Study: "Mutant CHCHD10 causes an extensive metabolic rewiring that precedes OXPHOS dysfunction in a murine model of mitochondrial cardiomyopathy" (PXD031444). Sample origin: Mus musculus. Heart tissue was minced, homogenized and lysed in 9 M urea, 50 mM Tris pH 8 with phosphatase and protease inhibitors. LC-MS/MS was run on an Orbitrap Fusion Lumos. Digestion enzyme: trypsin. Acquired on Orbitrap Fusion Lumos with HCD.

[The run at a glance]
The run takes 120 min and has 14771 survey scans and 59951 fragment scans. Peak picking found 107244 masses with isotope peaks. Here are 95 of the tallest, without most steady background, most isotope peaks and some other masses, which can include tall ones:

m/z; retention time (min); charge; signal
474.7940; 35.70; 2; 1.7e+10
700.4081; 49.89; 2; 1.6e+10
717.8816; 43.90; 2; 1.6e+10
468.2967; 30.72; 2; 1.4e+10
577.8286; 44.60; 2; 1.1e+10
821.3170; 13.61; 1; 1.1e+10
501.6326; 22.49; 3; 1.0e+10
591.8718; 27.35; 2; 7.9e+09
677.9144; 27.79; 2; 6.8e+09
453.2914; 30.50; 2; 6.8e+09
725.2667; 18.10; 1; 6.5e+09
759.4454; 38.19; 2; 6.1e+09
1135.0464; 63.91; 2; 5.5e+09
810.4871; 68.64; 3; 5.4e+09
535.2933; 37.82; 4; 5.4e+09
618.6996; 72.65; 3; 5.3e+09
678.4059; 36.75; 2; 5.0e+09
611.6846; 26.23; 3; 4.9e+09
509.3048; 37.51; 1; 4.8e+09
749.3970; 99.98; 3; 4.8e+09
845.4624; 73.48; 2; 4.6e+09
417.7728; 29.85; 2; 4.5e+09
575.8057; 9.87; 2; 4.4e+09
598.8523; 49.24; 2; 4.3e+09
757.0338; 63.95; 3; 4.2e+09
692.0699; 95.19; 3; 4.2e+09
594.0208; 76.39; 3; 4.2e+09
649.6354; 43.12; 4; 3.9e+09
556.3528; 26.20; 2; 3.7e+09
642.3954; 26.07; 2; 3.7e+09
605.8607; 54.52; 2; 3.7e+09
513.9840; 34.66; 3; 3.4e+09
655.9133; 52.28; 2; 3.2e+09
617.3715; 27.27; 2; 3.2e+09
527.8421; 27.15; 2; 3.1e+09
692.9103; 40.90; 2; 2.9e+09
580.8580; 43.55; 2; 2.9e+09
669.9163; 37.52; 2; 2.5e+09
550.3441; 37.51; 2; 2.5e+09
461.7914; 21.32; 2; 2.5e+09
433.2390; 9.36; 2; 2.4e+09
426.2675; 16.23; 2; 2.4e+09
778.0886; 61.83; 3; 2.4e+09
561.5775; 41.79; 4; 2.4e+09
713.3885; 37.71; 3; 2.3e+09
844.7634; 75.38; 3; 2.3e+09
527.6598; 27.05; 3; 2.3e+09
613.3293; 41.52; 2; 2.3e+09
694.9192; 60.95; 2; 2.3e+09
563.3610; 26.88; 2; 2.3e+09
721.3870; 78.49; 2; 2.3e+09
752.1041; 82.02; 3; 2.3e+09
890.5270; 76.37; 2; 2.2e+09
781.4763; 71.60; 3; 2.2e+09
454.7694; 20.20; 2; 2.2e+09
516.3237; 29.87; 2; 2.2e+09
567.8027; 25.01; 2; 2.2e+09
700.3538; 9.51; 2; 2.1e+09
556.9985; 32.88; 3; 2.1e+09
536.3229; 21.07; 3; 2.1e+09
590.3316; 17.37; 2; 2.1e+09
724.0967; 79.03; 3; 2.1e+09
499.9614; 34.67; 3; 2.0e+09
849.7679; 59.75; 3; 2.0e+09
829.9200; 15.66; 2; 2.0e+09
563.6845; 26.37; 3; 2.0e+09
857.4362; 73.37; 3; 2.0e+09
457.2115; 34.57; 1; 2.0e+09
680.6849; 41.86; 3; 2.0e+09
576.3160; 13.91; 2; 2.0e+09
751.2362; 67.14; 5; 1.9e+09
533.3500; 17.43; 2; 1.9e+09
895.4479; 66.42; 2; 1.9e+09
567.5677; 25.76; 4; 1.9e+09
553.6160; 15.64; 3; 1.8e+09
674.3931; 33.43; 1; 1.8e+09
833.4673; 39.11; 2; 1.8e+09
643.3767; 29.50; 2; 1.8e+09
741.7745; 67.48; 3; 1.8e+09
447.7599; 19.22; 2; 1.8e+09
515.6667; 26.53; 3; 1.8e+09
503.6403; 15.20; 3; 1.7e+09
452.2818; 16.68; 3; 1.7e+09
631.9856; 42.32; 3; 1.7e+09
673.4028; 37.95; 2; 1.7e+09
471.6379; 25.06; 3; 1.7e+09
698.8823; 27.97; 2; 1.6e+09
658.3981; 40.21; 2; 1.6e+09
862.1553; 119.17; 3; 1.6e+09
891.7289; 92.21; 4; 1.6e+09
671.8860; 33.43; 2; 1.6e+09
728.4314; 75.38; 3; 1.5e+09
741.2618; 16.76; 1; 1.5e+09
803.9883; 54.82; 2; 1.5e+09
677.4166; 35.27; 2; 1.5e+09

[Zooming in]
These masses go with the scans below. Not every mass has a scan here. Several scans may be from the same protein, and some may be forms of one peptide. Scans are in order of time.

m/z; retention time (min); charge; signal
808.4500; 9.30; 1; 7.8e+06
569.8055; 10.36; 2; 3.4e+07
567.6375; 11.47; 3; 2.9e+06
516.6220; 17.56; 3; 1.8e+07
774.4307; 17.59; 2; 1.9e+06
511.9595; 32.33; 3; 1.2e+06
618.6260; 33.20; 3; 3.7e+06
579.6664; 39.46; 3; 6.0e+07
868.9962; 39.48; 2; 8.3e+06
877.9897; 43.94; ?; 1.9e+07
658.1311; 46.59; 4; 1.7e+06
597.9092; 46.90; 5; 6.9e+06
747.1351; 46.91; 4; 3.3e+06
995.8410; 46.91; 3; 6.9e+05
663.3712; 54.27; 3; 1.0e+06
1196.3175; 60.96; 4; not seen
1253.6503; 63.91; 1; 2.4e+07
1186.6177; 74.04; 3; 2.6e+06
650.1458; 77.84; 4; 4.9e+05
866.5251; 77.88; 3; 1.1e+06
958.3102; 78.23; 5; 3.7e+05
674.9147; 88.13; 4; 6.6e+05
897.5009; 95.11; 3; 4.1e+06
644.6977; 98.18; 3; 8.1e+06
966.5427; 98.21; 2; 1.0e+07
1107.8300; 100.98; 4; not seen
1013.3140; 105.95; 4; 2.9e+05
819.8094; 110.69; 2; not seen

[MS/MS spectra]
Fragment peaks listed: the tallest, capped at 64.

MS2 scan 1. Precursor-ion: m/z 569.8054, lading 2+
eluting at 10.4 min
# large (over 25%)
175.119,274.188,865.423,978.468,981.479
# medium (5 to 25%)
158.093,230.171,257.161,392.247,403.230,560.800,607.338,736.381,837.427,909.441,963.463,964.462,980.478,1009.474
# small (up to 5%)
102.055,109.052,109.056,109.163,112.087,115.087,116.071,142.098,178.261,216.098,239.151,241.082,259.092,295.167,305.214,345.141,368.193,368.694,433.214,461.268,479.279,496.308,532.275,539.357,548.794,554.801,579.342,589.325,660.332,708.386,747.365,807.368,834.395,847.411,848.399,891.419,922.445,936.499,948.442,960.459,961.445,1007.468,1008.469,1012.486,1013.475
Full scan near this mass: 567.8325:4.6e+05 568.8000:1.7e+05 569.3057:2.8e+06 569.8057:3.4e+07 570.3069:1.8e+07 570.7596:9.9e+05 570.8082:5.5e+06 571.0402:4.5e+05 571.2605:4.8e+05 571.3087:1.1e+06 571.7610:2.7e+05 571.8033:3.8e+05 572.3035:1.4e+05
Assigned peaks:
175.119	y1
274.188	y2
403.230	y3
532.275	y4
660.332	y5
747.365	y6
392.247	b1
479.279	b2
607.338	b3
736.381	b4
865.423	b5
158.093	y1-NH3
257.161	y2-NH3
461.268	b2-H2O
589.325	b3-H2O
847.411	b5-H2O
848.399	b5-NH3
579.342	a3
708.386	a4
837.427	a5
560.800	p-H2O++
216.098	int SQ
241.082	int EE-H2O
259.092	int EE
345.141	int SQE
102.055	Imm-E
112.087	Imm-R-NH3
305.214	tag ion
Interpretation: (tmtpro)-SSQEEVR (confidence 0.99)
Protein: Heterogeneous nuclear ribonucleoprotein F (Hnrnpf, Q9Z2X1) (or a close relative)

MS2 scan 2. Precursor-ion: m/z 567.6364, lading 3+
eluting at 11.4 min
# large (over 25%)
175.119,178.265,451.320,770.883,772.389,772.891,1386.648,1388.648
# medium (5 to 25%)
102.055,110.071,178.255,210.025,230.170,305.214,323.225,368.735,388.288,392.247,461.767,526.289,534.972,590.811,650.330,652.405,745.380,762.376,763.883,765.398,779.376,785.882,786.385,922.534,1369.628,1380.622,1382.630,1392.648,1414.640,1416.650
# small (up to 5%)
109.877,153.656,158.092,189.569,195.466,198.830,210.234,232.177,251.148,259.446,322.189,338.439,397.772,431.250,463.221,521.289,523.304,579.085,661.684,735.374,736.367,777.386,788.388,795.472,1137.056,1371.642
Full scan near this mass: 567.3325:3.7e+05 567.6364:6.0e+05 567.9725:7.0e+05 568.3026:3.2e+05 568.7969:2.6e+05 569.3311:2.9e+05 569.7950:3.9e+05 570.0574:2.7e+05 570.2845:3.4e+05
Assigned peaks:
175.119	y1
368.735	y3++
922.534	y5
461.767	y5++
526.289	y6++
590.811	y7++
392.247	b1
521.289	b2
650.330	b3
779.376	b4
158.092	y1-NH3
102.055	Imm-E
305.214	tag ion
Interpretation: (tmtpro)-SEEEGEK(tmtpro)ER (confidence 0.99)
Protein: Serine/threonine/tyrosine-interacting-like protein 2 (Styxl2, Q148W8)

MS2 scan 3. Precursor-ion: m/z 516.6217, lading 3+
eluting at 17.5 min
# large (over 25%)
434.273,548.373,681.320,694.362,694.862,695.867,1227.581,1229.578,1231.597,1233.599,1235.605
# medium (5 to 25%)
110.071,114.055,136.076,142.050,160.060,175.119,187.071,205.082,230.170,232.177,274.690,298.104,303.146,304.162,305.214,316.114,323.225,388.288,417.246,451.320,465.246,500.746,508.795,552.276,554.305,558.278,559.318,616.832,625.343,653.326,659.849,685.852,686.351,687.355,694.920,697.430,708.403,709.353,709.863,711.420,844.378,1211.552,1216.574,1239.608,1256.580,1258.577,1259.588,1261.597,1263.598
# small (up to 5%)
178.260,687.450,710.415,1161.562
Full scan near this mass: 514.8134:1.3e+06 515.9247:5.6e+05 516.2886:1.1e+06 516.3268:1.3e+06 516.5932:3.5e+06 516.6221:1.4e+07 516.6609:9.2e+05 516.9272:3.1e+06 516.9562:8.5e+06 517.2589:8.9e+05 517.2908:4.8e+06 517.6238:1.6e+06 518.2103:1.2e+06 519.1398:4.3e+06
Assigned peaks:
451.320	y1
548.373	y2
274.690	y2++
434.273	y4++
465.246	b1
552.276	b2
681.320	b3
844.378	b4
500.746	b5++
687.450	y3-NH3
653.326	a3
136.076	Imm-Y
305.214	tag ion
Interpretation: (tmtpro)-C(cam)SEYRPK(tmtpro) (confidence 0.99)
Protein: High mobility group protein B1 (Hmgb1, P63158)

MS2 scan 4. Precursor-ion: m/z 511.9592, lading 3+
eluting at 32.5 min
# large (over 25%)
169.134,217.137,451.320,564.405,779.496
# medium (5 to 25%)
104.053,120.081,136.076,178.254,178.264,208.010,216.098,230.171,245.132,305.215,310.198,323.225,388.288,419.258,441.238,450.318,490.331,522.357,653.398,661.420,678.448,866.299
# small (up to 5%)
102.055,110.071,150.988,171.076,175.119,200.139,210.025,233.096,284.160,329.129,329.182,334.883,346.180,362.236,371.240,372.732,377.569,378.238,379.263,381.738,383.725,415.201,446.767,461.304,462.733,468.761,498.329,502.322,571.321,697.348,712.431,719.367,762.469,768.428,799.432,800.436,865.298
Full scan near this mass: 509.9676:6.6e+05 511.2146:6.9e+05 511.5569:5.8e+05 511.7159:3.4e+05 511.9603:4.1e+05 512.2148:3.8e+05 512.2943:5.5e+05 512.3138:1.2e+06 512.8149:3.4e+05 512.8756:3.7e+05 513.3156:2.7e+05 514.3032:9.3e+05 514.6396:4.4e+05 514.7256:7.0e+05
Assigned peaks:
451.320	y1
522.357	y2
653.398	y3
768.428	y4
490.331	b2
383.725	b4++
441.238	b5++
310.198	b3-H2O++
102.055	Imm-E
104.053	Imm-M
120.081	Imm-F
305.215	tag ion
Interpretation: GK(tmtpro)FEDMAK(tmtpro) (confidence 0.98)
Protein: High mobility group protein B1 (Hmgb1, P63158)

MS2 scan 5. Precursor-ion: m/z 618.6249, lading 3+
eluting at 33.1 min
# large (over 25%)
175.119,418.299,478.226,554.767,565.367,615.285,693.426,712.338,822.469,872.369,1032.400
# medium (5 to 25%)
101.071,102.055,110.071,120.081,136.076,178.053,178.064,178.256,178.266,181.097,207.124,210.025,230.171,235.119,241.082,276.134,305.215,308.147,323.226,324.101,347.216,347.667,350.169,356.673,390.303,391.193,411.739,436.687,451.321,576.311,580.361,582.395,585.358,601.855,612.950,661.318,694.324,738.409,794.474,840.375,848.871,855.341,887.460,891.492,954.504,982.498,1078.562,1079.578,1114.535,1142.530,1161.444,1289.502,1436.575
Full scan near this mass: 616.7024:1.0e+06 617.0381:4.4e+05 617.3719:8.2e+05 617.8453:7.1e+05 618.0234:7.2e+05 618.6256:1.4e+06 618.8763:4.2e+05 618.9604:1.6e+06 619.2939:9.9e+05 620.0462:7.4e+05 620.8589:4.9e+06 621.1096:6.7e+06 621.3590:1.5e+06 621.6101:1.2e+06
Assigned peaks:
175.119	y1
391.193	y3
478.226	y4
615.285	y5
308.147	y5++
712.338	y6
356.673	y6++
872.369	y7
436.687	y7++
1032.400	y8
1161.444	y9
1289.502	y10
1436.575	y11
418.299	b1
565.367	b2
693.426	b3
822.469	b4
982.498	b5
1142.530	b6
840.375	b11++
694.324	y6-H2O
347.667	y6-H2O++
855.341	y7-NH3
390.303	a1
794.474	a4
954.504	a5
1114.535	a6
612.950	p-NH3+++
207.124	int PH-CO
235.119	int PH
276.134	int FQ
101.071	Imm-Q
102.055	Imm-E
110.071	Imm-H
120.081	Imm-F
305.215	tag ion
Interpretation: (tmtpro)-LFQEC(cam)C(cam)PHSTDR (confidence 0.99)
Protein: Heterogeneous nuclear ribonucleoprotein K (Hnrnpk, P61979)

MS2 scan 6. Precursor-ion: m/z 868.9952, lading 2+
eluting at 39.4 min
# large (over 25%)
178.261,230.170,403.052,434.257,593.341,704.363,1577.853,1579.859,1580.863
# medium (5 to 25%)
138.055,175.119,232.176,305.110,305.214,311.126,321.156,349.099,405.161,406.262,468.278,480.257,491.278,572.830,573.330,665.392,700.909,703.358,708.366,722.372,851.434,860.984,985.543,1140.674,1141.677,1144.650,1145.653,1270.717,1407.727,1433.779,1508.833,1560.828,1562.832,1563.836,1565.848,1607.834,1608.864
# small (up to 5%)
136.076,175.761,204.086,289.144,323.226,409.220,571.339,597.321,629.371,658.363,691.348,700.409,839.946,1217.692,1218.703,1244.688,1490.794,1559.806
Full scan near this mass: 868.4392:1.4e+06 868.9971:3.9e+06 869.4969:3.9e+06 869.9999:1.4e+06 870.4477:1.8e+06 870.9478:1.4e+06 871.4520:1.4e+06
Assigned peaks:
175.119	y1
409.220	y3
480.257	y4
593.341	y5
708.366	y6
1140.674	y7
468.278	b1
597.321	b2
1144.650	b4
572.830	b4++
629.371	b5++
700.409	b7++
321.156	y2-NH3
691.348	y6-NH3
136.076	Imm-Y
305.214	tag ion
573.330	b4++ iso1
700.909	b7++ iso1
1145.653	b4 iso1
Interpretation: (tmtpro)-YEK(tmtpro)DIAAYR (confidence 0.99)
Protein: High mobility group protein B1 (Hmgb1, P63158) (or a close relative)

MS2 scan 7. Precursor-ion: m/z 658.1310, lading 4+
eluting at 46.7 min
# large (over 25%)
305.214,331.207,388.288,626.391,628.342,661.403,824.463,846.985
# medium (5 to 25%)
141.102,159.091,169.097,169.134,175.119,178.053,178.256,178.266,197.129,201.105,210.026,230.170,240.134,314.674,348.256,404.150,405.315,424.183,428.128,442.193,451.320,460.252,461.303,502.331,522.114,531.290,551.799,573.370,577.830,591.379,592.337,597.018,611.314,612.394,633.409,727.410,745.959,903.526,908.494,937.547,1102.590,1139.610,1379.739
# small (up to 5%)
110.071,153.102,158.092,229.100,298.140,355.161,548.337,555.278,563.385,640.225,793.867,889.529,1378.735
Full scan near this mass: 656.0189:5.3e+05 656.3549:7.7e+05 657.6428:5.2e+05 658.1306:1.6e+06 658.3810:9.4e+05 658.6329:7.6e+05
Assigned peaks:
175.119	y1
331.207	y3
460.252	y4
531.290	y5
628.342	y6
314.674	y6++
727.410	y7
824.463	y8
937.547	y9
1139.610	y11
1378.735	y14
591.379	b3
626.391	b6++
745.959	b9++
846.985	b11++
903.526	b12++
158.092	y1-NH3
611.314	y6-NH3
573.370	b3-H2O
563.385	a3
141.102	int PA-CO
169.097	int PA
169.134	int PV-CO
197.129	int PV
201.105	int PM-CO
229.100	int PM
240.134	int PAA
298.140	int PAE
355.161	int PAEG
442.193	int PAASD
555.278	int PAASDL
661.403	int K(tmtpro)PM
305.214	tag ion
1379.739	y14 iso1
Interpretation: ASK(tmtpro)PMK(tmtpro)PAASDLPVPAEGVR (confidence 0.99)
Protein: Caldesmon 1 (Cald1, E9QA15)

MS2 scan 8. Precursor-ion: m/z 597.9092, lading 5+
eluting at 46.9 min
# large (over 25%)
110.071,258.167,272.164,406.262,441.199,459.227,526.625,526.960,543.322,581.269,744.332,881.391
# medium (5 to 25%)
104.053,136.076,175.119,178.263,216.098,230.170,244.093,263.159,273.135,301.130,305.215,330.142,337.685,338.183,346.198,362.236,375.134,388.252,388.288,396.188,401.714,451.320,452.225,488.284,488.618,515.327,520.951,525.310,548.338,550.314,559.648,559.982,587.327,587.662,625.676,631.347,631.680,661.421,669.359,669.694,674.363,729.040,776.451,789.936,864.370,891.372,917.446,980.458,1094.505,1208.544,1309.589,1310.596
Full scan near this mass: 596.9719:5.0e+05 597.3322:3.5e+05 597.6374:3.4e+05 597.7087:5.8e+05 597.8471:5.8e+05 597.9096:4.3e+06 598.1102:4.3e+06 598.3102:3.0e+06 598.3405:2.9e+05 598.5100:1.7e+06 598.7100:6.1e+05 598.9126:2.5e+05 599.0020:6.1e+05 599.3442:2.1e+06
Assigned peaks:
175.119	y1
338.183	y2
452.225	y3
581.269	y4
744.332	y5
881.391	y6
441.199	y6++
980.458	y7
1094.505	y8
1208.544	y9
1309.589	y10
406.262	b1
543.322	b2
272.164	b2++
674.363	b3
337.685	b3++
401.714	b4++
917.446	b5
459.227	b5++
488.284	b7+++
526.625	b8+++
559.648	b9+++
631.347	b11+++
669.359	b12+++
864.370	y6-NH3
525.310	b2-H2O
263.159	b2-H2O++
515.327	a2
216.098	int TN
244.093	int QD
273.135	int HY-CO
301.130	int HY
330.142	int TNN
375.134	int MQD
548.338	int K(tmtpro)D
661.421	int DLK(tmtpro)
776.451	int DLK(tmtpro)D
104.053	Imm-M
110.071	Imm-H
136.076	Imm-Y
305.215	tag ion
488.618	b7+++ iso1
526.960	b8+++ iso1
559.982	b9+++ iso1
631.680	b11+++ iso1
669.694	b12+++ iso1
1310.596	y10 iso1
Interpretation: (tmtpro)-THMQDLK(tmtpro)DVTNNVHYENYR (confidence 0.99)
Protein: Septin-7 (Septin7, O55131)

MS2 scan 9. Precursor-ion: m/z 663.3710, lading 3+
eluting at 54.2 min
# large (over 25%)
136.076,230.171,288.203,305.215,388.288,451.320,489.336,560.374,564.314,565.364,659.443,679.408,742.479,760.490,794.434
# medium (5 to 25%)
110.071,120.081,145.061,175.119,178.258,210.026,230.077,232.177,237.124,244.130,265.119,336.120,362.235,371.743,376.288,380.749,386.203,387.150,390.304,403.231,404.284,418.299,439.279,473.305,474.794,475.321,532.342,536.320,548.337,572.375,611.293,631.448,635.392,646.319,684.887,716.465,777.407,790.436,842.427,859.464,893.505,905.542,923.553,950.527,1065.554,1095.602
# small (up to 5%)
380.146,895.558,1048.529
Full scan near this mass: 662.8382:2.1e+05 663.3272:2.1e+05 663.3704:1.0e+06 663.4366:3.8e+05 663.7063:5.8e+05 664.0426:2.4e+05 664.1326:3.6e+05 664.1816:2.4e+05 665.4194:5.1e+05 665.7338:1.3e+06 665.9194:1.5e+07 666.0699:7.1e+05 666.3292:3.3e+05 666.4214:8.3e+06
Assigned peaks:
451.320	y1
565.364	y2
679.408	y3
794.434	y4
893.505	y5
950.527	y6
1065.554	y7
418.299	b1
489.336	b2
560.374	b3
659.443	b4
760.490	b5
923.553	b6
1095.602	b8
548.337	y2-NH3
777.407	y4-NH3
1048.529	y7-NH3
742.479	b5-H2O
905.542	b6-H2O
390.304	a1
631.448	a4
895.558	a6
230.077	int DN
237.124	int TY-CO
265.119	int TY
336.120	int YN(deam)G
380.146	int TYN(deam)
387.150	int N(deam)GVD
136.076	Imm-Y
305.215	tag ion
Interpretation: (tmtpro)-LAAVTYN(deam)GVDNNK(tmtpro) (confidence 0.98)
Protein: Septin-7 (Septin7, O55131)

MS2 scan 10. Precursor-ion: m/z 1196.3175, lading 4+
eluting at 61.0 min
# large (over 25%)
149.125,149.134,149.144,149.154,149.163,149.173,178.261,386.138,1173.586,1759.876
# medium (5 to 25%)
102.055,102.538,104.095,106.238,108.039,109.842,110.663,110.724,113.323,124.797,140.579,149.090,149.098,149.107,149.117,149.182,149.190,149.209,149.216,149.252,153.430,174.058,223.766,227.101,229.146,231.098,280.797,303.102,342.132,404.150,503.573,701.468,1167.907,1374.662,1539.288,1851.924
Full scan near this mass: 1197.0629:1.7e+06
Assigned peaks:
1539.288	y21++
1759.876	y25++
1173.586	y25+++
1374.662	y30+++
174.058	b1
303.102	b2
404.150	b3
386.138	b3-H2O
102.055	Imm-E
Interpretation: (ac)-METEQPEETFPNTETNGEFGK(tmtpro)RPAEDMEEEQAFK(tmtpro)R (confidence 0.60)
Protein: Heterogeneous nuclear ribonucleoprotein K (Hnrnpk, P61979), if the peptide is right

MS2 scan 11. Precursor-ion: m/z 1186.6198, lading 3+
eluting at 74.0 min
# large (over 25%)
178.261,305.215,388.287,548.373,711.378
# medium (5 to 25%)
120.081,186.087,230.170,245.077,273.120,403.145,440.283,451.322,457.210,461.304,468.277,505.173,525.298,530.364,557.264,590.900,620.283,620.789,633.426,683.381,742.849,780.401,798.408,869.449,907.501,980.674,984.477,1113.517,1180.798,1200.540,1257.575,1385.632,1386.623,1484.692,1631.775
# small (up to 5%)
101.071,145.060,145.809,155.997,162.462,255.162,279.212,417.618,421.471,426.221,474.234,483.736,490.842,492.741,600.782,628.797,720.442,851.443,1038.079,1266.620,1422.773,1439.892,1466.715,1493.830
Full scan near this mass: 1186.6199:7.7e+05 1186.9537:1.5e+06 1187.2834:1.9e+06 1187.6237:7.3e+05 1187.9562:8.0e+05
Assigned peaks:
451.322	y1
548.373	y2
980.674	y3
490.842	y3++
1180.798	y5
590.900	y5++
907.501	y10++
468.277	b1
525.298	b2
711.378	b3
798.408	b4
869.449	b5
984.477	b6
1113.517	b7
1200.540	b8
1257.575	b9
1385.632	b10
1484.692	b11
1631.775	b12
530.364	y2-H2O
780.401	b4-H2O
851.443	b5-H2O
440.283	a1
683.381	a3
145.060	int SG
186.087	int GQ
245.077	int DE
273.120	int SGQ
403.145	int SADE
505.173	int C(cam)SQE
633.426	int SIK(tmtpro)
101.071	Imm-Q
120.081	Imm-F
305.215	tag ion
Interpretation: (tmtpro)-YGWSADESGQVFIC(cam)SQEESIK(tmtpro)PK(tmtpro) (confidence 0.99)
Protein: Eukaryotic translation initiation factor 3 subunit K (Eif3k, Q9DBZ5)

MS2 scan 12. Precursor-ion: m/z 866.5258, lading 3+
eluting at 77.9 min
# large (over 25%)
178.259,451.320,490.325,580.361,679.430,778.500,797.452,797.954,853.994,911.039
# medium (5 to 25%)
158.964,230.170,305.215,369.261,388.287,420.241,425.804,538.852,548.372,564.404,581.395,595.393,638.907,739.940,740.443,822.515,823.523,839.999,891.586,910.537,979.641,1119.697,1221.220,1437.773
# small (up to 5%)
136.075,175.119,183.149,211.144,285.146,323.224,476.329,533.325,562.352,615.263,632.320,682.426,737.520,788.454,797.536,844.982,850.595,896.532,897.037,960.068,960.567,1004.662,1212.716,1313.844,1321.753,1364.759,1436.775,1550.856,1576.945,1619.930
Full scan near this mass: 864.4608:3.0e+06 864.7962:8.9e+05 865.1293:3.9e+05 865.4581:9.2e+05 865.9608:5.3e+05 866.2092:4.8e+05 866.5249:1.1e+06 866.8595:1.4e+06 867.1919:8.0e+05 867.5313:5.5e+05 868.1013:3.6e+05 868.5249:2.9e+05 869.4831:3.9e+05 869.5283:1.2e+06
Assigned peaks:
451.320	y1
580.361	y2
679.430	y3
778.500	y4
891.586	y5
1004.662	y6
1119.697	y7
1321.753	y9
737.520	b1
369.261	b1++
850.595	b2
425.804	b2++
979.641	b3
490.325	b3++
538.852	b4++
595.393	b5++
638.907	b6++
682.426	b7++
739.940	b8++
797.452	b9++
853.994	b10++
910.537	b11++
960.068	b12++
562.352	y2-H2O
788.454	b9-H2O++
844.982	b10-H2O++
183.149	int PI-CO
211.144	int PI
615.263	int PISSDD
305.215	tag ion
740.443	b8++ iso1
797.954	b9++ iso1
911.039	b11++ iso1
960.567	b12++ iso1
Interpretation: (tmtpro)-K(tmtpro)LEPISSDDLLVVEK(tmtpro) (confidence 0.99)
Protein: Myoferlin (Myof, Q69ZN7)

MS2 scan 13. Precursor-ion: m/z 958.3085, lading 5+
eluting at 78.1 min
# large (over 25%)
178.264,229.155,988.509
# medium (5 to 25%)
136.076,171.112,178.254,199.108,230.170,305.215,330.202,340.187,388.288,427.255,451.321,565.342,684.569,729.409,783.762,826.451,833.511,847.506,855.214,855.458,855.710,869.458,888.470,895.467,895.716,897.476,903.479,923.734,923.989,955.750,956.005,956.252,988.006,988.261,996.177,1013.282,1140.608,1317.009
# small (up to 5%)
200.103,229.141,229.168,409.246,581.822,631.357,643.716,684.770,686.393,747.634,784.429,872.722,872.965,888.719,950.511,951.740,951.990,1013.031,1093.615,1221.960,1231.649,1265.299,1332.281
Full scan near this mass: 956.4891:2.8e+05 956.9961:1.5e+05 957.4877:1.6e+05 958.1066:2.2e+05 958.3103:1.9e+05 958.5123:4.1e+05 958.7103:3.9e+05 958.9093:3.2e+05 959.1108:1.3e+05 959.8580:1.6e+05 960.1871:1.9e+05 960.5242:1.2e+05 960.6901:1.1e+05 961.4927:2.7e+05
Assigned peaks:
229.155	y2
330.202	y3
427.255	y4
581.822	b7++
631.357	b8++
847.506	b9++
565.342	b9+++
686.393	b12+++
1093.615	b13++
729.409	b13+++
783.762	b14+++
826.451	b15+++
869.458	b16+++
1317.009	b24+++
409.246	y4-H2O
950.511	y9-NH3
136.076	Imm-Y
305.215	tag ion
Interpretation: (tmtpro)-RPTC(cam)VIMVK(tmtpro)PHEEYQETYDK(tmtpro)C(cam)LEEVQALPTPL via the M+1 peak (confidence 0.80)
Protein: H/ACA ribonucleoprotein complex subunit 2 (Nhp2, Q9CRB2), if the peptide is right

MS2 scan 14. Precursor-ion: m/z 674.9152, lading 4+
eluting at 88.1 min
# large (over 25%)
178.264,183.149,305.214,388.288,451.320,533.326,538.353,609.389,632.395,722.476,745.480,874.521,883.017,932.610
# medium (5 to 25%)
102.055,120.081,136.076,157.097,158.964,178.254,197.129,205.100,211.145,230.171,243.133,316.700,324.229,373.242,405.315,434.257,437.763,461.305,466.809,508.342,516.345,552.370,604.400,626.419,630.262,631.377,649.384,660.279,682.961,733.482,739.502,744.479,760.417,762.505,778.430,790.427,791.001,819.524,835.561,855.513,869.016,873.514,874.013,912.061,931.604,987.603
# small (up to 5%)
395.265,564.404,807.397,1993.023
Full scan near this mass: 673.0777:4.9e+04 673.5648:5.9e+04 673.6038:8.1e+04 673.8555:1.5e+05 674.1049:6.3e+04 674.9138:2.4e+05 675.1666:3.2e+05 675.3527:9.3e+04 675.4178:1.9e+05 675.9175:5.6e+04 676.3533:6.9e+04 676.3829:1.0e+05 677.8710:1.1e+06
Assigned peaks:
451.320	y1
538.353	y2
609.389	y3
722.476	y4
835.561	y5
932.610	y6
466.809	y6++
682.961	y7++
733.482	y8++
791.001	y9++
855.513	y10++
912.061	y11++
434.257	b1
533.326	b2
632.395	b3
745.480	b4
874.521	b5
987.603	b6
883.017	b10++
874.013	b10-H2O++
604.400	a3
183.149	int PL-CO
211.145	int PL
243.133	int IE
324.229	int PLL
395.265	int PLLA
631.377	int DTK(tmtpro)-H2O
649.384	int DTK(tmtpro)
778.430	int EDTK(tmtpro)
102.055	Imm-E
305.214	tag ion
Interpretation: (tmtpro)-EVVIEIEDTK(tmtpro)PLLASK(tmtpro) (confidence 0.99)
Protein: Myoferlin (Myof, Q69ZN7)

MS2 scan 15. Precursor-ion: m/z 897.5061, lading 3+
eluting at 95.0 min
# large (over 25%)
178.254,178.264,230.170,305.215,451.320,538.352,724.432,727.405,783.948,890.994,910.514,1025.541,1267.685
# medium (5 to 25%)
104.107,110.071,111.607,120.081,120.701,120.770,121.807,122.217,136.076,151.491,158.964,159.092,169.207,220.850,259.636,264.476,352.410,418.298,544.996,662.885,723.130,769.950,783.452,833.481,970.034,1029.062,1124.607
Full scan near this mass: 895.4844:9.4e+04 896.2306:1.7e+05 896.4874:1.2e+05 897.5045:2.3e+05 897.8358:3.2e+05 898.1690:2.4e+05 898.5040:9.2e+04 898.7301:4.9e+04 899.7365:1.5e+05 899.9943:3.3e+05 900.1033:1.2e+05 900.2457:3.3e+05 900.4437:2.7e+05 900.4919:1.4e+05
Assigned peaks:
451.320	y1
538.352	y2
724.432	y3
910.514	y4
1025.541	y5
1124.607	y6
1029.062	y11++
418.298	b1
662.885	b6++
727.405	b7++
783.948	b8++
833.481	b9++
890.994	b10++
159.092	Imm-W
305.215	tag ion
Interpretation: (tmtpro)-LSEK(tmtpro)EEEIVDWWSK(tmtpro) (confidence 0.99)
Protein: Myoferlin (Myof, Q69ZN7)

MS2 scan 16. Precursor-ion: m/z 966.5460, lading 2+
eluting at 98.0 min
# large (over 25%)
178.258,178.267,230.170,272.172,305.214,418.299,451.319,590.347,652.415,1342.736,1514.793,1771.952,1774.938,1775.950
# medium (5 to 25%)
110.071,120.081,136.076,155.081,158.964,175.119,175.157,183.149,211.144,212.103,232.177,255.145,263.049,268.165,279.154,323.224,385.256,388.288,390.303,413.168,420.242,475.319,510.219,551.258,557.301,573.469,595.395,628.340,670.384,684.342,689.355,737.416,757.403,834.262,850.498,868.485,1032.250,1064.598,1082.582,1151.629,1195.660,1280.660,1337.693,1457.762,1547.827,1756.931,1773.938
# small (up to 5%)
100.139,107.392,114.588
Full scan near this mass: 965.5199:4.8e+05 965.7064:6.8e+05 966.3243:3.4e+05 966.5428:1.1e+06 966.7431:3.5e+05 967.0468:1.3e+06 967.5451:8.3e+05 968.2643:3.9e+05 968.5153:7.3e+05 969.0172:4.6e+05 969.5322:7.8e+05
Assigned peaks:
175.119	y1
272.172	y2
385.256	y3
595.395	y5
652.415	y6
868.485	y8
1082.582	y10
1195.660	y11
1342.736	y12
1457.762	y13
1514.793	y14
418.299	b1
475.319	b2
590.347	b3
737.416	b4
850.498	b5
1064.598	b7
1151.629	b8
1280.660	b9
1337.693	b10
1547.827	b12
255.145	y2-NH3
390.303	a1
155.081	int GP
183.149	int PL-CO
211.144	int PL
268.165	int GPL
120.081	Imm-F
305.214	tag ion
Interpretation: (tmtpro)-IGDFIDVSEGPLIPR (confidence 0.99)
Protein: Large ribosomal subunit protein mL39 (Mrpl39, Q9JKF7)

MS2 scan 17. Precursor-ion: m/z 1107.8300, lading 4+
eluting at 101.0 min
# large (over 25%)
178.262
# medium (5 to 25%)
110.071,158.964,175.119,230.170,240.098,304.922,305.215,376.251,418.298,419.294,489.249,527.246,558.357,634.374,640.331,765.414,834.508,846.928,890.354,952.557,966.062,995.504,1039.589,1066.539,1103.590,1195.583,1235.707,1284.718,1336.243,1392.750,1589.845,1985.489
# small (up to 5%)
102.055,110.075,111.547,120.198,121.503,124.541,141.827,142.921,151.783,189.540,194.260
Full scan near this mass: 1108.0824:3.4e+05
Assigned peaks: none
Interpretation: no confident match

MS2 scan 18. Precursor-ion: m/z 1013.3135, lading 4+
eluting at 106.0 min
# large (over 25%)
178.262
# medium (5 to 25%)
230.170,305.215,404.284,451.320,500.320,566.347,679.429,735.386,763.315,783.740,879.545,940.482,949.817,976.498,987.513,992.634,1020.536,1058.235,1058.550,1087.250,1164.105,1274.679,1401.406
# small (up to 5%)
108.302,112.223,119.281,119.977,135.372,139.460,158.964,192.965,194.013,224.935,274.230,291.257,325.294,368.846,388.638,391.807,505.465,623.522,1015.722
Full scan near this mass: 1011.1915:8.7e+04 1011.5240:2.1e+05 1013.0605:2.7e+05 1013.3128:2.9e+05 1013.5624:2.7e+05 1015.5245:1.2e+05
Assigned peaks: none
Interpretation: unknown

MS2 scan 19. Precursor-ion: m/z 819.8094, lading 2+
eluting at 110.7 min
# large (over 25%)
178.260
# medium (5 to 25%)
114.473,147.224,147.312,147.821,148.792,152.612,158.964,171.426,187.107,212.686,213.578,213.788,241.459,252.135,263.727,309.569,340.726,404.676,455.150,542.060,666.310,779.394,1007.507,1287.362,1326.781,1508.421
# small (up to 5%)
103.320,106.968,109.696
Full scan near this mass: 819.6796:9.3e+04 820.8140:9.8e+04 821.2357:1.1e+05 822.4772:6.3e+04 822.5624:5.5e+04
Assigned peaks: none
Interpretation: unidentified

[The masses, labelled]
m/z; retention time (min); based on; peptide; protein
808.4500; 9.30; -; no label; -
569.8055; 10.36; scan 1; (tmtpro)-SSQEEVR; Hnrnpf (or a close relative)
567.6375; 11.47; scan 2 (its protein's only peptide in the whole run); (tmtpro)-SEEEGEK(tmtpro)ER; Styxl2 (rests on one peptide)
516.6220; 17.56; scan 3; (tmtpro)-C(cam)SEYRPK(tmtpro); Hmgb1
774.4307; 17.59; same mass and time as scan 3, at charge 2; (tmtpro)-C(cam)SEYRPK(tmtpro); Hmgb1
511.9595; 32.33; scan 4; GK(tmtpro)FEDMAK(tmtpro); Hmgb1
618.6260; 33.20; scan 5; (tmtpro)-LFQEC(cam)C(cam)PHSTDR; Hnrnpk
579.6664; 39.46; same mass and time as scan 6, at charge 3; (tmtpro)-YEK(tmtpro)DIAAYR; Hmgb1 (or a close relative)
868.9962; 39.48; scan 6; (tmtpro)-YEK(tmtpro)DIAAYR; Hmgb1 (or a close relative)
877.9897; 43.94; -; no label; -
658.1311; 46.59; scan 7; ASK(tmtpro)PMK(tmtpro)PAASDLPVPAEGVR; Cald1
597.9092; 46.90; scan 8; (tmtpro)-THMQDLK(tmtpro)DVTNNVHYENYR; Septin7
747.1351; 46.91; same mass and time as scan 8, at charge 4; (tmtpro)-THMQDLK(tmtpro)DVTNNVHYENYR; Septin7
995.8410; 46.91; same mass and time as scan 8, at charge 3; (tmtpro)-THMQDLK(tmtpro)DVTNNVHYENYR; Septin7
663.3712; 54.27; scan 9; (tmtpro)-LAAVTYN(deam)GVDNNK(tmtpro); Septin7
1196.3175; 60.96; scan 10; (ac)-METEQPEETFPNTETNGEFGK(tmtpro)RPAEDMEEEQAFK(tmtpro)R (uncertain); Hnrnpk, if the peptide is right
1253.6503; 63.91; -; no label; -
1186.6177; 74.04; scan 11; (tmtpro)-YGWSADESGQVFIC(cam)SQEESIK(tmtpro)PK(tmtpro); Eif3k
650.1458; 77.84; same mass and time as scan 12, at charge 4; (tmtpro)-K(tmtpro)LEPISSDDLLVVEK(tmtpro); Myof
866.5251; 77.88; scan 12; (tmtpro)-K(tmtpro)LEPISSDDLLVVEK(tmtpro); Myof
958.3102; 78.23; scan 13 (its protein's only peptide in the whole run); (tmtpro)-RPTC(cam)VIMVK(tmtpro)PHEEYQETYDK(tmtpro)C(cam)LEEVQALPTPL via the M+1 peak (uncertain); Nhp2, if the peptide is right (rests on one peptide)
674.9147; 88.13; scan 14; (tmtpro)-EVVIEIEDTK(tmtpro)PLLASK(tmtpro); Myof
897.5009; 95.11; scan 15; (tmtpro)-LSEK(tmtpro)EEEIVDWWSK(tmtpro); Myof
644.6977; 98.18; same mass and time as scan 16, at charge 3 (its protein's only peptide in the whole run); (tmtpro)-IGDFIDVSEGPLIPR; Mrpl39 (rests on one peptide)
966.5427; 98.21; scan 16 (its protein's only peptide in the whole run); (tmtpro)-IGDFIDVSEGPLIPR; Mrpl39 (rests on one peptide)
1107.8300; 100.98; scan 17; no label; -
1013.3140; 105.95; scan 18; no label; -
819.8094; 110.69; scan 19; no label; -

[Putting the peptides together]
- Scans 3, 4 and 6: 3 peptides of High mobility group protein B1 (Hmgb1, P63158). These scans cover residues 58-65, 106-112 and 155-163 of its 215 residues. 1 of the peptides could also come from a close relative.
- Scans 8 and 9: 2 peptides of Septin-7 (Septin7, O55131). These scans cover residues 291-309 and 313-325 of its 436 residues.
- Scans 12, 14 and 15: 3 peptides of Myoferlin (Myof, Q69ZN7). These scans cover residues 540-554 and 1414-1443 of its 2048 residues.